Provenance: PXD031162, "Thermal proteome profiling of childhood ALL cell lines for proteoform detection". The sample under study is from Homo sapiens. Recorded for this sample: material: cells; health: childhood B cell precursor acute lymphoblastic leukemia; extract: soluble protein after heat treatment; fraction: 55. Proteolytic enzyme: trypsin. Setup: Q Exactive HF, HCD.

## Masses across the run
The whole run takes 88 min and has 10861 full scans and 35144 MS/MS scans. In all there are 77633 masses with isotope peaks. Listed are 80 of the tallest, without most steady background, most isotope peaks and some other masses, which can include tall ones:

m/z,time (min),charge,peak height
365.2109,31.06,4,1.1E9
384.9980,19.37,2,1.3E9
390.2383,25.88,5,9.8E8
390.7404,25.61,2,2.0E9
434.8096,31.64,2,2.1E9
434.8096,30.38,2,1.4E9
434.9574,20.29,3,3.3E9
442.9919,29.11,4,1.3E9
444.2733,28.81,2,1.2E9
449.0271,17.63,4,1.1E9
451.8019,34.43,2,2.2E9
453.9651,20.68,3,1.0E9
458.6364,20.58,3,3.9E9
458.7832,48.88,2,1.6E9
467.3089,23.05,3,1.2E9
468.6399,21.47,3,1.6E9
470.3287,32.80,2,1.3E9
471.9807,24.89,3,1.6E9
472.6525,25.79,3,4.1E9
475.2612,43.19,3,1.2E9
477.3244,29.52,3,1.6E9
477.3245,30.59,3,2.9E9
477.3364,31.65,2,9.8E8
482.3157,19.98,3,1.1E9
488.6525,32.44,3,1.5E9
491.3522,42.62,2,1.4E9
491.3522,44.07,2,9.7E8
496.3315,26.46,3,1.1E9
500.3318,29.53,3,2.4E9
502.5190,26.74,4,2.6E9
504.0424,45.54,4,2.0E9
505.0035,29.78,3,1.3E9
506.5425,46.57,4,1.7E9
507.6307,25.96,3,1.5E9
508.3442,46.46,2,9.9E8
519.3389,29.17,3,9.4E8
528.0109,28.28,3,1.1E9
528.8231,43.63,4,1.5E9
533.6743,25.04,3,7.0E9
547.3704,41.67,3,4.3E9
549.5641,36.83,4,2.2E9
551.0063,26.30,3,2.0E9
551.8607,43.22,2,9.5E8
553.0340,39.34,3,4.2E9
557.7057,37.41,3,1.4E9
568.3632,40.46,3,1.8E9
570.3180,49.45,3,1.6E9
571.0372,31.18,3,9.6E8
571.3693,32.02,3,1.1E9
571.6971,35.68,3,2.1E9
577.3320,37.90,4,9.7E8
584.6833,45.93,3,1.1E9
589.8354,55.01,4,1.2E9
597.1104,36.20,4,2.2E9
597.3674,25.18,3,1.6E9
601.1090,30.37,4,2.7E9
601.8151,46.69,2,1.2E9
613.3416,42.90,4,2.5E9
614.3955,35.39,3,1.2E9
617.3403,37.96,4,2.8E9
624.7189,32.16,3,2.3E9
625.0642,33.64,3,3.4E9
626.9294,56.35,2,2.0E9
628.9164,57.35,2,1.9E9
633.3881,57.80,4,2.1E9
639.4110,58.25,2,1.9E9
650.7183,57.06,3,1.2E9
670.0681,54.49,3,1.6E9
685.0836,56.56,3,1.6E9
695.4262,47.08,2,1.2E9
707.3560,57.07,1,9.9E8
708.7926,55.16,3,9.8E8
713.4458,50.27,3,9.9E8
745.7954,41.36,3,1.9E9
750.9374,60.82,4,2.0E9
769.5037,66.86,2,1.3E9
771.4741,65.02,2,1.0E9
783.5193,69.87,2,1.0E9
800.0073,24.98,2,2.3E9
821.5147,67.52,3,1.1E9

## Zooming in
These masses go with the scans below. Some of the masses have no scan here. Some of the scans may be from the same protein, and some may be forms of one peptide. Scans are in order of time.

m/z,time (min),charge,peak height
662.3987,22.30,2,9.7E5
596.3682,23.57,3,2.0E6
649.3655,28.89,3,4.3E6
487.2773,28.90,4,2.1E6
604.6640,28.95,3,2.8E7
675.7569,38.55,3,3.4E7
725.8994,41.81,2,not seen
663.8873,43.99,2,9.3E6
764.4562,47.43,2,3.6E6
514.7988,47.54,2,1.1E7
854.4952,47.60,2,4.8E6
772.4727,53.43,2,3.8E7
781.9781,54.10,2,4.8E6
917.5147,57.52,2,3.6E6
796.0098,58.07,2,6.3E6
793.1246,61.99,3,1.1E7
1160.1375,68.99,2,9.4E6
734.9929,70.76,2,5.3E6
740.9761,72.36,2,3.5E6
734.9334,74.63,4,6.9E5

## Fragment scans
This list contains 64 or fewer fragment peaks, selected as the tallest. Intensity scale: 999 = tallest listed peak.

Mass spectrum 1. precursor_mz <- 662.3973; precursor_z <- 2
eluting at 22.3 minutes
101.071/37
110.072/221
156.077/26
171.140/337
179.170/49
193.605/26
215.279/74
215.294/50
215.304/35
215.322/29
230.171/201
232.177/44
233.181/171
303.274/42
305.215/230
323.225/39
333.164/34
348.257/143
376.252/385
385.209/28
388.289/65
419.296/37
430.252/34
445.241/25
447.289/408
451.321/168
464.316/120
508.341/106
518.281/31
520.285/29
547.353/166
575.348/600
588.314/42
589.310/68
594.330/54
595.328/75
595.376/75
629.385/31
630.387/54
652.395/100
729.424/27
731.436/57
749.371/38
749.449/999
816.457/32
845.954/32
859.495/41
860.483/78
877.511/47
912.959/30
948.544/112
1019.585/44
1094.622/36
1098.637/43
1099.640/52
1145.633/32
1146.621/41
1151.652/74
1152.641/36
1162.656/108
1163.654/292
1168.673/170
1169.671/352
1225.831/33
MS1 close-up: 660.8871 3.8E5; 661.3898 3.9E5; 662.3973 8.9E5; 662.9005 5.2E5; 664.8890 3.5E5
Fragment ions: {"101.071": "imm(Q)", "305.215": "tag ion", "348.257": "a1", "376.252": "b1", "419.296": "a2", "430.252": "y6-H2O 2+", "447.289": "b2", "451.321": "y1", "508.341": "y2", "547.353": "a3", "575.348": "b3", "595.376": "y3", "652.395": "y4", "729.424": "b5", "731.436": "y5-H2O", "749.449": "y5", "816.457": "b6", "859.495": "y6-H2O", "860.483": "y6-NH3", "877.511": "y6", "948.544": "y7"}
ID: (+304.21)-AAQPGSGK(+304.21)
Reliability: almost certain

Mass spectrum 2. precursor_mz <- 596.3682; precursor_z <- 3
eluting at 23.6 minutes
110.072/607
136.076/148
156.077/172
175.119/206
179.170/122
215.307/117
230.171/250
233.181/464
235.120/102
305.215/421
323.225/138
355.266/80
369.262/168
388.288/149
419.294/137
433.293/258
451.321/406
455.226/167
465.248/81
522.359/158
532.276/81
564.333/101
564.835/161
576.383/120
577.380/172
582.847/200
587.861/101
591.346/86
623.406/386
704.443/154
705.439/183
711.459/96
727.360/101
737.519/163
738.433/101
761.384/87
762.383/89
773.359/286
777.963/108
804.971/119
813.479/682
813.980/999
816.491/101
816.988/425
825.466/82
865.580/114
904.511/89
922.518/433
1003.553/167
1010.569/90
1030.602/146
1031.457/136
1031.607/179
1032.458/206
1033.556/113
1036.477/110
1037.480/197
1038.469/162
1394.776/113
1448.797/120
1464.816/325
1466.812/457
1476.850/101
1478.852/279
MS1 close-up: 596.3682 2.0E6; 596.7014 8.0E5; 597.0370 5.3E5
Fragment ions: {"305.215": "tag ion", "369.262": "b1 2+", "433.293": "b2 2+", "451.321": "y1", "522.359": "y2", "582.847": "b5 2+", "623.406": "y3", "737.519": "b1", "738.433": "y4", "825.466": "y5", "865.580": "b2", "904.511": "y6-H2O", "922.518": "y6", "1033.556": "y7-NH3"}
ID: (+304.21)-K(+304.21)QPSDTAK(+304.21)
Reliability: almost certain

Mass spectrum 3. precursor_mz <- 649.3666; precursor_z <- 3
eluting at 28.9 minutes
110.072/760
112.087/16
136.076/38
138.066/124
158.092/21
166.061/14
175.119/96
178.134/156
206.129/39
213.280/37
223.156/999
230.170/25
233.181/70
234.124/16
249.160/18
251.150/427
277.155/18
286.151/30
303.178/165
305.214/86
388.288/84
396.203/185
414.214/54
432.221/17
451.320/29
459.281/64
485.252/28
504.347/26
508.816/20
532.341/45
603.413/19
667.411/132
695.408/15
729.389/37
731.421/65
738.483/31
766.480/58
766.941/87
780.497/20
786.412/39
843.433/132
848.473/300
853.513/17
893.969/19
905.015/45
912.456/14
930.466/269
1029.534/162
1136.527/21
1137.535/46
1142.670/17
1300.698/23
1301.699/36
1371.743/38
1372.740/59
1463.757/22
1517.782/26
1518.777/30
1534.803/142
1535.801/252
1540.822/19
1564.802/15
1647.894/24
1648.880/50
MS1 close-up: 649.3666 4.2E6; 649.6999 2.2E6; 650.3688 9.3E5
Fragment ions: {"110.072": "imm(H)", "112.087": "imm(R-NH3)", "136.076": "imm(Y)", "158.092": "y1-NH3", "175.119": "y1", "223.156": "a2", "234.124": "b4-H2O 2+", "249.160": "int(IY-CO)", "251.150": "b2", "277.155": "int(IY)", "286.151": "y2-NH3", "303.178": "y2", "305.214": "tag ion", "396.203": "b3-H2O", "414.214": "b3", "432.221": "y3", "459.281": "b5 2+", "485.252": "b4", "504.347": "int(AK(+304.21))", "508.816": "b6 2+", "603.413": "int(AK(+304.21)V)", "667.411": "int(YAK(+304.21))", "729.389": "y6", "731.421": "y11 2+", "766.480": "int(YAK(+304.21)V)", "766.941": "y12 2+", "780.497": "int(IYAK(+304.21))", "786.412": "y7", "843.433": "y8", "848.473": "y13 2+", "905.015": "y14 2+", "912.456": "y9-H2O", "930.466": "y9", "1029.534": "y10", "1142.670": "b8-H2O"}
ID: HIYAK(+304.21)VSGGPSLEQR
Reliability: almost certain

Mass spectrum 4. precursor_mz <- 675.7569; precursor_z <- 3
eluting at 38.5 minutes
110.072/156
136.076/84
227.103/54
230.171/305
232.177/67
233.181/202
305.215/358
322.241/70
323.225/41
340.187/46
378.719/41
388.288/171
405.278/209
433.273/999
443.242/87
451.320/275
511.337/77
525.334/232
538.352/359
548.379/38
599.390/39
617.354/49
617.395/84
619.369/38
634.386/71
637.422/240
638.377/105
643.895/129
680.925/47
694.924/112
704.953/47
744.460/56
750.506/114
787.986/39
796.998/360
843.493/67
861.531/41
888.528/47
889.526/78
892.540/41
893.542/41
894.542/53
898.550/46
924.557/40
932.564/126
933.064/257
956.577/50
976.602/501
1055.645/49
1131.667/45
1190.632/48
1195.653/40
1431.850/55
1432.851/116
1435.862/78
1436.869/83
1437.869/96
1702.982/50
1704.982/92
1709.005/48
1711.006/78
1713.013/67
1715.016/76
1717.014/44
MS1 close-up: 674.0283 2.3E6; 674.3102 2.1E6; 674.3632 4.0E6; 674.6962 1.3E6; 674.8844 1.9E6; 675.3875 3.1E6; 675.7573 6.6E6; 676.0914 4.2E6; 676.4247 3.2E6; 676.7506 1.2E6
Fragment ions: {"227.103": "int(PE)", "305.215": "tag ion", "340.187": "int(PEI)", "405.278": "a1", "433.273": "b1", "451.320": "y1", "525.334": "b4 2+", "538.352": "y2", "617.354": "b3", "617.395": "int(PSK(+304.21))", "637.422": "y3", "638.377": "b6 2+", "694.924": "b7 2+", "704.953": "y7 2+", "744.460": "b8 2+", "750.506": "y4", "796.998": "y9 2+", "843.493": "int(PSK(+304.21)PE)", "861.531": "y5-H2O", "956.577": "int(PSK(+304.21)PEI)", "976.602": "y6"}
ID: (+304.21)-QPSK(+304.21)PEIVSK(+304.21)
Reliability: almost certain

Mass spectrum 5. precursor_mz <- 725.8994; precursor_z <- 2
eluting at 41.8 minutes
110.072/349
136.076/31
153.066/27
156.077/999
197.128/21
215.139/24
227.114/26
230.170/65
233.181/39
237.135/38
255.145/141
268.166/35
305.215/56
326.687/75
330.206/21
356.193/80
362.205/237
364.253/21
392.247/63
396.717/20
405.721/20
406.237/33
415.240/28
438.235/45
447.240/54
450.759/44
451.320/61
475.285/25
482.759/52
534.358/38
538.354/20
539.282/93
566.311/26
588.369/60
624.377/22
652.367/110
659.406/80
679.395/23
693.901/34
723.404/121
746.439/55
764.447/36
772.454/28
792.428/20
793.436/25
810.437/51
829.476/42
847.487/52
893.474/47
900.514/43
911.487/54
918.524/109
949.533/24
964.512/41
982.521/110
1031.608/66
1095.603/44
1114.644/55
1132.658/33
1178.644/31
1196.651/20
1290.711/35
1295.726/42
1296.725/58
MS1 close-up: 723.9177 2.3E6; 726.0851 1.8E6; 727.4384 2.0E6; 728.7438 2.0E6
Fragment ions: {"110.072": "imm(H)", "156.077": "y1", "197.128": "int(IT-H2O)", "215.139": "int(IT)", "237.135": "y2-H2O", "255.145": "y2", "305.215": "tag ion", "356.193": "y3", "364.253": "a1", "392.247": "b1", "475.285": "b2-CH4SO", "539.282": "b2", "588.369": "b3-CH4SO", "624.377": "a3", "652.367": "b3", "659.406": "b4-CH4SO", "693.901": "precursor-CH4SO 2+", "723.404": "b4", "746.439": "b5-CH4SO", "792.428": "b5-H2O", "810.437": "b5", "847.487": "b6-CH4SO", "893.474": "b6-H2O", "911.487": "b6", "918.524": "b7-CH4SO", "964.512": "b7-H2O", "982.521": "b7", "1031.608": "b8-CH4SO", "1095.603": "b8", "1132.658": "b9-CH4SO", "1178.644": "b9-H2O", "1196.651": "b9", "1295.726": "b10", "1296.725": "b10 iso1"}
ID: (+304.21)-SM(+15.99)IASTAITVH
Reliability: almost certain

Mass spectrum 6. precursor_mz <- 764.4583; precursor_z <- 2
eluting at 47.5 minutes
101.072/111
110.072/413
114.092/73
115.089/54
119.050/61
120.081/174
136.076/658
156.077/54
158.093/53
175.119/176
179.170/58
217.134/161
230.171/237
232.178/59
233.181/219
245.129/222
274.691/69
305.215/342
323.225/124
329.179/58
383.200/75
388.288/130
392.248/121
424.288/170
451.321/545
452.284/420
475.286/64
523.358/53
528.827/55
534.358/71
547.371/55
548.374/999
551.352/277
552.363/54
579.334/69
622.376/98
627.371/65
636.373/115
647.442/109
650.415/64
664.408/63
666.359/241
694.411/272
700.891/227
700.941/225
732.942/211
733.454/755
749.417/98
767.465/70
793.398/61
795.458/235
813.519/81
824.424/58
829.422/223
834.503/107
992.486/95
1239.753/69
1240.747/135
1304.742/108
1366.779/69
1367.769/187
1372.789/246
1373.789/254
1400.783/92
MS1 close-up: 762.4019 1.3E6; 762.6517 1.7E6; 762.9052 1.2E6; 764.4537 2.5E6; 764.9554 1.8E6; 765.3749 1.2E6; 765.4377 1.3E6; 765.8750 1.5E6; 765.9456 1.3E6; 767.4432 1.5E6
Fragment ions: {"101.072": "imm(Q)", "120.081": "imm(F)", "305.215": "tag ion", "424.288": "a1", "451.321": "y1", "452.284": "b1", "523.358": "a2", "551.352": "b2", "694.411": "b3", "733.454": "y4", "767.465": "a4", "795.458": "b4", "834.503": "y5"}
ID: (+304.21)-FVE(+14.02)TPGQK(+304.21)
Reliability: highly likely

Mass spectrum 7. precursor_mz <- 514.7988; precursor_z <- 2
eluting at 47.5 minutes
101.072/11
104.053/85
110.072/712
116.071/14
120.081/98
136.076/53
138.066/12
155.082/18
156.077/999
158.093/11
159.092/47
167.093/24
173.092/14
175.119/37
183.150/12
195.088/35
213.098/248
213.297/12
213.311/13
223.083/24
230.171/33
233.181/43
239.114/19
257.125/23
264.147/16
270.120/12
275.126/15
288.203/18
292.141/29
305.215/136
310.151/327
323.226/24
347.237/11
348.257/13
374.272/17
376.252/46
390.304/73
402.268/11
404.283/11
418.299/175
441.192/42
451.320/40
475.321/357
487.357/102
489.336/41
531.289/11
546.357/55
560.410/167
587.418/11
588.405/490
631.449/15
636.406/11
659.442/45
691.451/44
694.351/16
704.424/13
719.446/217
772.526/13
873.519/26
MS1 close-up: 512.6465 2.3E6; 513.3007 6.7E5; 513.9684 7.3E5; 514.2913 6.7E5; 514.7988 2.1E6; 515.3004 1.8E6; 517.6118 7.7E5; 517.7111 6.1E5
Fragment ions: {"104.053": "imm(M)", "110.072": "imm(H)", "138.066": "y1-H2O", "155.082": "int(PG)", "156.077": "y1", "195.088": "y2-H2O", "213.098": "y2", "292.141": "y3-H2O", "305.215": "tag ion", "310.151": "y3", "390.304": "a1", "418.299": "b1", "441.192": "y4", "475.321": "b2", "560.410": "a3", "588.405": "b3", "691.451": "a4", "719.446": "b4", "873.519": "b6"}
ID: (+304.21)-IGIMPGH
Reliability: almost certain

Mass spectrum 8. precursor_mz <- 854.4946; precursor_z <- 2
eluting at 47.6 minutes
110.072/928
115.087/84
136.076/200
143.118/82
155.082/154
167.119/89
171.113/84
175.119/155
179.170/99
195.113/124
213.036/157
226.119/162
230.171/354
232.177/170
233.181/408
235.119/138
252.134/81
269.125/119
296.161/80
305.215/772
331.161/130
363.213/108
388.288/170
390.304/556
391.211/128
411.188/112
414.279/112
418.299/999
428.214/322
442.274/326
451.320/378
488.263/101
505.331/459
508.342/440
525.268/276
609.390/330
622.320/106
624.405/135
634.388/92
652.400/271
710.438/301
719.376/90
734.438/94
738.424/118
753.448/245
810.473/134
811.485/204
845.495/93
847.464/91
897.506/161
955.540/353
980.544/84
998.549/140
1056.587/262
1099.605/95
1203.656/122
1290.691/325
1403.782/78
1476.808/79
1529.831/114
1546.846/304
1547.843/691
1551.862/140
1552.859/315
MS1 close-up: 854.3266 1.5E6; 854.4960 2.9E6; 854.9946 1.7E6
Fragment ions: {"305.215": "tag ion", "390.304": "a1", "418.299": "b1", "451.320": "y1", "505.331": "b2", "508.342": "y2", "609.390": "y3", "624.405": "a3", "634.388": "b3-H2O", "652.400": "b3", "710.438": "y4", "753.448": "b4", "810.473": "b5", "811.485": "y5", "845.495": "precursor-H2O 2+", "897.506": "b6", "955.540": "y7", "980.544": "b7-H2O", "998.549": "b7", "1056.587": "y8", "1099.605": "b8", "1203.656": "y9", "1290.691": "y10"}
ID: (+304.21)-ISFTGSTTTGK(+304.21)
Reliability: almost certain

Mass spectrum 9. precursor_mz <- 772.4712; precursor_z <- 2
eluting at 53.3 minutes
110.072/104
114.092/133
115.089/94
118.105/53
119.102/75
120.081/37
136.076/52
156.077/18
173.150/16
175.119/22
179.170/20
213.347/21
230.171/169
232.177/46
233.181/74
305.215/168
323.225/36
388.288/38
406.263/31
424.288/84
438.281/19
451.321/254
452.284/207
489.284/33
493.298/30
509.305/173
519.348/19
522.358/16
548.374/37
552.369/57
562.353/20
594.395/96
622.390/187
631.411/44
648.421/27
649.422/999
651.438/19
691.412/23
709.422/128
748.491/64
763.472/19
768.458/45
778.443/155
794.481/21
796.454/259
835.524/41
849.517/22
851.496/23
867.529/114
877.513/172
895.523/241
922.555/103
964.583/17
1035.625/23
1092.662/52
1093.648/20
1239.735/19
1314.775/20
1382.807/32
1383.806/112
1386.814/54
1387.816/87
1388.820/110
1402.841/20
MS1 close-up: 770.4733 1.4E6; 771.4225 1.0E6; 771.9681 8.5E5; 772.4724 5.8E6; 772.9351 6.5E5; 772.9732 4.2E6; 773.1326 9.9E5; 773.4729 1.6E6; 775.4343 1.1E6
Fragment ions: {"120.081": "imm(F)", "305.215": "tag ion", "424.288": "a1", "451.321": "y1", "452.284": "b1", "509.305": "b2", "552.369": "y2", "594.395": "a3", "622.390": "b3", "631.411": "y3-H2O", "649.422": "y3", "691.412": "b4-H2O", "709.422": "b4", "748.491": "y4", "763.472": "precursor-H2O 2+", "768.458": "a5", "778.443": "b5-H2O", "796.454": "b5", "835.524": "y5", "867.529": "a6", "877.513": "b6-H2O", "895.523": "b6", "922.555": "y6", "1092.662": "y8"}
ID: (+304.21)-FGISSVPTK(+304.21)
Reliability: almost certain

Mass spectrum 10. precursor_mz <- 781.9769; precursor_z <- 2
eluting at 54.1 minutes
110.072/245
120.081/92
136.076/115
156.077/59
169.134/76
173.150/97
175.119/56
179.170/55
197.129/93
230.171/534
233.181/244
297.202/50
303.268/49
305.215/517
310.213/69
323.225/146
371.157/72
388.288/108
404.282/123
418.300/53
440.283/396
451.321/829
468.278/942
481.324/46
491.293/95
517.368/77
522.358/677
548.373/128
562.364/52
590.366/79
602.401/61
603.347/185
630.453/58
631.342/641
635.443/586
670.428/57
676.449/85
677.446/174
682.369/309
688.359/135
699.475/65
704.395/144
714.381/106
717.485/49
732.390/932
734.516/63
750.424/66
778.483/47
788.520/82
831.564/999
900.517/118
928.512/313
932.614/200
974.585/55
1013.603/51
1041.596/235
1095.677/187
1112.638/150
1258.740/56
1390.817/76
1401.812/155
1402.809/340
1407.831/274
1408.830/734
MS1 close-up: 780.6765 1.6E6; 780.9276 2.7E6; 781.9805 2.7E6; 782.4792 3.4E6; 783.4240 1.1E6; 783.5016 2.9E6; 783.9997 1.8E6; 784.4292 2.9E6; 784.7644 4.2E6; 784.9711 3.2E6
Fragment ions: {"136.076": "imm(Y)", "169.134": "int(PV-CO)", "197.129": "int(PV)", "305.215": "tag ion", "310.213": "int(PVL)", "440.283": "a1", "451.321": "y1", "468.278": "b1", "522.358": "y2", "603.347": "a2", "631.342": "b2", "635.443": "y3", "704.395": "a3", "714.381": "b3-H2O", "717.485": "y4-NH3", "732.390": "b3", "734.516": "y4", "831.564": "y5", "900.517": "a5", "928.512": "b5", "932.614": "y6", "1013.603": "a6", "1041.596": "b6", "1095.677": "y7", "1112.638": "b7"}
ID: (+304.21)-YYTPVLAK(+304.21)
Reliability: almost certain

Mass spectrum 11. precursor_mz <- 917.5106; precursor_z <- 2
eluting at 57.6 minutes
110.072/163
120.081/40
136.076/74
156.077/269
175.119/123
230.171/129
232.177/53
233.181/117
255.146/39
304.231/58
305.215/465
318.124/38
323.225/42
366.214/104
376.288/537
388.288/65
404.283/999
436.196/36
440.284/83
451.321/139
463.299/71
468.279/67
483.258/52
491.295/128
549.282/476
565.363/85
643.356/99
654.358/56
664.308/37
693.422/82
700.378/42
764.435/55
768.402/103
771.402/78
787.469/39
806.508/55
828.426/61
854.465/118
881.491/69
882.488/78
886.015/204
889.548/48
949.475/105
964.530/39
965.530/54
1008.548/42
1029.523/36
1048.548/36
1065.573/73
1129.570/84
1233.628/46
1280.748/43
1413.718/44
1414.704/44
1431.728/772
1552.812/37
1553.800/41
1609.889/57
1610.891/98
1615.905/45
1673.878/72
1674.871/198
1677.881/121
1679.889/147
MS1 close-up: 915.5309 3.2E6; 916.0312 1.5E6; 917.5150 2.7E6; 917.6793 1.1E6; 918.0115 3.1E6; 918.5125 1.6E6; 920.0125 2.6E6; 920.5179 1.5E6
Fragment ions: {"136.076": "imm(Y)", "305.215": "tag ion", "451.321": "y1", "463.299": "a1", "491.295": "b1", "565.363": "y2", "654.358": "b2", "693.422": "y3", "768.402": "b3", "806.508": "y4", "881.491": "b4", "889.548": "y5-CH4SO"}
ID: (+304.21)-WYNLM(+15.99)IQNK(+304.21)
Reliability: highly likely

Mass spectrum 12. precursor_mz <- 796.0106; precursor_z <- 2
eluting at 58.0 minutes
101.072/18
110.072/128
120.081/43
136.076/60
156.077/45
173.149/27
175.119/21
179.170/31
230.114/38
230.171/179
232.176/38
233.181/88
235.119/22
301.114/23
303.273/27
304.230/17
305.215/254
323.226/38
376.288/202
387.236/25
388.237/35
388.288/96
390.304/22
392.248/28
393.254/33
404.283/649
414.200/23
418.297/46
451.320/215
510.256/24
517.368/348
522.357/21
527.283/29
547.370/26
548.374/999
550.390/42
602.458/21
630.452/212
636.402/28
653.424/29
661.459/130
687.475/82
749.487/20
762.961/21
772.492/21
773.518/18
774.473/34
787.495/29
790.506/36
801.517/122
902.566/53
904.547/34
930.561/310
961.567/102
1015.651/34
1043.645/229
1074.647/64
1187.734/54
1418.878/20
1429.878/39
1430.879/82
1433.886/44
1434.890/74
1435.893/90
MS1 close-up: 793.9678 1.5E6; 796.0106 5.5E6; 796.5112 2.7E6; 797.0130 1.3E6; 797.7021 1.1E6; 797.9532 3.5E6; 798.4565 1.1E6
Fragment ions: {"301.114": "int(GNE)", "305.215": "tag ion", "376.288": "a1", "387.236": "y4-NH3 2+", "404.283": "b1", "414.200": "int(LGNE)", "451.320": "y1", "517.368": "b2", "548.374": "y2", "602.458": "a3", "630.452": "b3", "661.459": "y3", "687.475": "b4", "772.492": "y4-H2O", "773.518": "a5", "787.495": "precursor-NH3 2+", "790.506": "y4", "801.517": "b5", "902.566": "a6", "904.547": "y5", "930.561": "b6", "961.567": "y6", "1015.651": "a7", "1043.645": "b7", "1074.647": "y7", "1187.734": "y8"}
ID: (+304.21)-VILGNELPK(+304.21)
Reliability: almost certain

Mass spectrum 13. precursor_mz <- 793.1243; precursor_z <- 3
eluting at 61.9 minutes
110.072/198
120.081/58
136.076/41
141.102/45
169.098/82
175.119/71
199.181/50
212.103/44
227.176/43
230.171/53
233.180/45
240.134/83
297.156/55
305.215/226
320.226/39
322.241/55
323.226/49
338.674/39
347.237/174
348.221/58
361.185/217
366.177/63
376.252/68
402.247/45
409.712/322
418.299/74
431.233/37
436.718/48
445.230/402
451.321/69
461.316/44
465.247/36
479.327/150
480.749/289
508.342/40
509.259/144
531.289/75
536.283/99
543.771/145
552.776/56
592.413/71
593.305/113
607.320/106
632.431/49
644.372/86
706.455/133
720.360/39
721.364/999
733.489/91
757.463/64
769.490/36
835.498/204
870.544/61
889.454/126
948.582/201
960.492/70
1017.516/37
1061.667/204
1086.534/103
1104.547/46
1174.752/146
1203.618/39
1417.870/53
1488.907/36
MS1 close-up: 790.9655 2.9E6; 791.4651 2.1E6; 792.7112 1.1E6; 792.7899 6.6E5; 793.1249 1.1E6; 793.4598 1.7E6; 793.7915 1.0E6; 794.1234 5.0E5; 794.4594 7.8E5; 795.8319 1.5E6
Fragment ions: no ion series assigned
ID: not identified

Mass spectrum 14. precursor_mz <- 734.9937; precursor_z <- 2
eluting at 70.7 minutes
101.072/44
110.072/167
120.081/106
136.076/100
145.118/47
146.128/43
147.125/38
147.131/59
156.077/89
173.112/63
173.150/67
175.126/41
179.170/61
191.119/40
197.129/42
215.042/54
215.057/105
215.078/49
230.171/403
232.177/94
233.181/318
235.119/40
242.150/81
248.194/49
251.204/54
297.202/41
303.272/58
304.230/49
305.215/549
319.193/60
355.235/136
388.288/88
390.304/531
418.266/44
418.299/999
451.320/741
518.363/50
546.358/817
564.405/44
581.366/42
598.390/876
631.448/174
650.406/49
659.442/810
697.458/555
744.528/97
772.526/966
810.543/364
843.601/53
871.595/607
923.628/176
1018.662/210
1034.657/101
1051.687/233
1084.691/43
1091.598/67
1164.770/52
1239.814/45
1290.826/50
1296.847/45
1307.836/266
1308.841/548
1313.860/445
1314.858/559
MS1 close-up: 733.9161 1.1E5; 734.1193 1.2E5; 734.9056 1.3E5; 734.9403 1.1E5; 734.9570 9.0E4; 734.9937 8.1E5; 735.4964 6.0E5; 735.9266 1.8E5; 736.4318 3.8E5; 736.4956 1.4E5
Fragment ions: {"101.072": "imm(Q)", "120.081": "imm(F)", "242.150": "int(QL)", "305.215": "tag ion", "355.235": "int(QLL)", "390.304": "a1", "418.299": "b1", "451.320": "y1", "518.363": "a2", "546.358": "b2", "581.366": "y2-NH3", "598.390": "y2", "631.448": "a3", "659.442": "b3", "697.458": "y3", "744.528": "a4", "772.526": "b4", "810.543": "y4", "843.601": "a5", "871.595": "b5", "923.628": "y5", "1018.662": "b6", "1034.657": "y6-NH3", "1051.687": "y6"}
ID: (+304.21)-IQLLVFK(+304.21)
Reliability: almost certain

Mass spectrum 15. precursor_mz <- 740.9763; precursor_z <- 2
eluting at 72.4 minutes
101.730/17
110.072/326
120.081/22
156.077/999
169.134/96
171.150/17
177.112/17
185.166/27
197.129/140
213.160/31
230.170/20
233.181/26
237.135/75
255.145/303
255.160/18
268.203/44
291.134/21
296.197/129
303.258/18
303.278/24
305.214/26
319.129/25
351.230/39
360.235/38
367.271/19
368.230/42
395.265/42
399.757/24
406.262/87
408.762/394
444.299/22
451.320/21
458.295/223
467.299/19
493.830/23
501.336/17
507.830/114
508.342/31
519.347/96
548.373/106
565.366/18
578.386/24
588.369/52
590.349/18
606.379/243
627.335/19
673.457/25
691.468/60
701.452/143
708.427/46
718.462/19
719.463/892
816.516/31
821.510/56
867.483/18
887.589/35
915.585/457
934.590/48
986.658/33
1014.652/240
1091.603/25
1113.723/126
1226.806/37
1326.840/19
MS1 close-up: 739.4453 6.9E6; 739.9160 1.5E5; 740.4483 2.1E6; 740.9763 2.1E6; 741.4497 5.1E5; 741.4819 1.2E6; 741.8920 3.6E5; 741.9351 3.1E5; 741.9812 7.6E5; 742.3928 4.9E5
Fragment ions: {"110.072": "imm(H)", "156.077": "y1", "169.134": "int(PV-CO)", "185.166": "int(VI-CO)", "197.129": "int(PV)", "213.160": "int(VI)", "237.135": "y2-H2O", "255.145": "y2", "296.197": "int(PVV)", "305.214": "tag ion", "368.230": "y3", "395.265": "int(PVVV)", "406.262": "b1", "467.299": "y4", "501.336": "b2-H2O", "519.347": "b2", "578.386": "a3", "588.369": "b3-H2O", "606.379": "b3", "691.468": "a4", "701.452": "b4-H2O", "719.463": "b4", "816.516": "b5", "887.589": "a6", "915.585": "b6", "986.658": "a7", "1014.652": "b7", "1113.723": "b8", "1226.806": "b9"}
ID: (+304.21)-TLSLPVVVIVH
Reliability: almost certain

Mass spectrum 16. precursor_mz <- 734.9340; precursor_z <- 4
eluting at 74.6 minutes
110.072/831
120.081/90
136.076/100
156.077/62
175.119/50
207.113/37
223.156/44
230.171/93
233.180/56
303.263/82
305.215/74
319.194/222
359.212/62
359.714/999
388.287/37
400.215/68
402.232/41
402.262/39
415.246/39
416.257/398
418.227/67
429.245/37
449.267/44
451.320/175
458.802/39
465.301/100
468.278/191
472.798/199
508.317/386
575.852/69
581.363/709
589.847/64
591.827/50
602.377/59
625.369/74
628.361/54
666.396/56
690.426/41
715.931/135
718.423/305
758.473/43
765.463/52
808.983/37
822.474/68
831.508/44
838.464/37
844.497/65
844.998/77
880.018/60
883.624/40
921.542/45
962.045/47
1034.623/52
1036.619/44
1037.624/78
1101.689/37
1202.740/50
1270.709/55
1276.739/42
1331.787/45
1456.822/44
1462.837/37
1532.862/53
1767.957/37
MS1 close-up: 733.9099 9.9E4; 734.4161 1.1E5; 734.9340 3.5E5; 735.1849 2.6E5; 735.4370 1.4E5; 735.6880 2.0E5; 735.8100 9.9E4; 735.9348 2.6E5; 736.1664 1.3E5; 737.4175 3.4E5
Fragment ions: {"110.072": "imm(H)", "136.076": "imm(Y)", "305.215": "tag ion", "359.714": "b3 2+", "416.257": "b4 2+", "451.320": "y1", "468.278": "b1", "472.798": "b5 2+", "508.317": "b6 2+", "581.363": "b2", "589.847": "b7 2+", "625.369": "b8 2+", "666.396": "y5 2+", "690.426": "a3", "715.931": "y6 2+", "718.423": "b3", "765.463": "y7 2+", "808.983": "y8 2+", "831.508": "b4", "844.497": "y9 2+", "844.998": "y9 2+ iso1", "880.018": "y10 2+", "883.624": "y2", "1101.689": "y3", "1202.740": "y4", "1331.787": "y5"}
ID: (+304.21)-YIHILAYAASVVETW(+31.99)K(+304.21)K(+304.21)
Reliability: highly likely

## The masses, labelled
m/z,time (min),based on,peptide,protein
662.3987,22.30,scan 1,(+304.21)-AAQPGSGK(+304.21),SSB
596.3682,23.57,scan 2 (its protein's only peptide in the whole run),(+304.21)-K(+304.21)QPSDTAK(+304.21),RESF1 (rests on one peptide)
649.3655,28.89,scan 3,HIYAK(+304.21)VSGGPSLEQR,EIF3L
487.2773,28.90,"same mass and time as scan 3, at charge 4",HIYAK(+304.21)VSGGPSLEQR,EIF3L
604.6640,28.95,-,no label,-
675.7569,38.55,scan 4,(+304.21)-QPSK(+304.21)PEIVSK(+304.21),ALCAM
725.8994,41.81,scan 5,(+304.21)-SM(+15.99)IASTAITVH,ALCAM
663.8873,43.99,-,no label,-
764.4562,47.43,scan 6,(+304.21)-FVE(+14.02)TPGQK(+304.21),SSB
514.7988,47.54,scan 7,(+304.21)-IGIMPGH,SUCLG1
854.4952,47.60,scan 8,(+304.21)-ISFTGSTTTGK(+304.21),ALDH5A1
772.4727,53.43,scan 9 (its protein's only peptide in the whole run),(+304.21)-FGISSVPTK(+304.21),SARNP (rests on one peptide)
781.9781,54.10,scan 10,(+304.21)-YYTPVLAK(+304.21),STAT5A
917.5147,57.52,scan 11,(+304.21)-WYNLM(+15.99)IQNK(+304.21),ALDH5A1
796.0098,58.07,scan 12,(+304.21)-VILGNELPK(+304.21),PSMB9
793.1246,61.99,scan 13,no label,-
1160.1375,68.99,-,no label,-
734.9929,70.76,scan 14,(+304.21)-IQLLVFK(+304.21),EIF3L
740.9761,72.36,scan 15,(+304.21)-TLSLPVVVIVH,STAT5A (or a close relative)
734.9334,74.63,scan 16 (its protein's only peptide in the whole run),(+304.21)-YIHILAYAASVVETW(+31.99)K(+304.21)K(+304.21),NELFCD (rests on one peptide)

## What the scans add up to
- Scans 1 and 6: 2 peptides of Lupus La protein (SSB, P05455). These scans cover residues 167-174 and 345-352 of its 408 residues.
- Scans 3 and 14: 2 peptides of Eukaryotic translation initiation factor 3 subunit L (EIF3L, Q9Y262). These scans cover residues 139-153 and 488-494 of its 564 residues.
- Scans 4 and 5: 2 peptides of CD166 antigen (ALCAM, Q13740). These scans cover residues 133-142 and 320-330 of its 583 residues.
- Scans 8 and 11: 2 peptides of Succinate-semialdehyde dehydrogenase, mitochondrial (ALDH5A1, P51649). These scans cover residues 127-135 and 280-290 of its 535 residues.
- Scans 10 and 15: 2 peptides of Signal transducer and activator of transcription 5A (STAT5A, P42229). These scans cover residues 461-471 and 682-689 of its 794 residues. 1 of the peptides could also come from a close relative.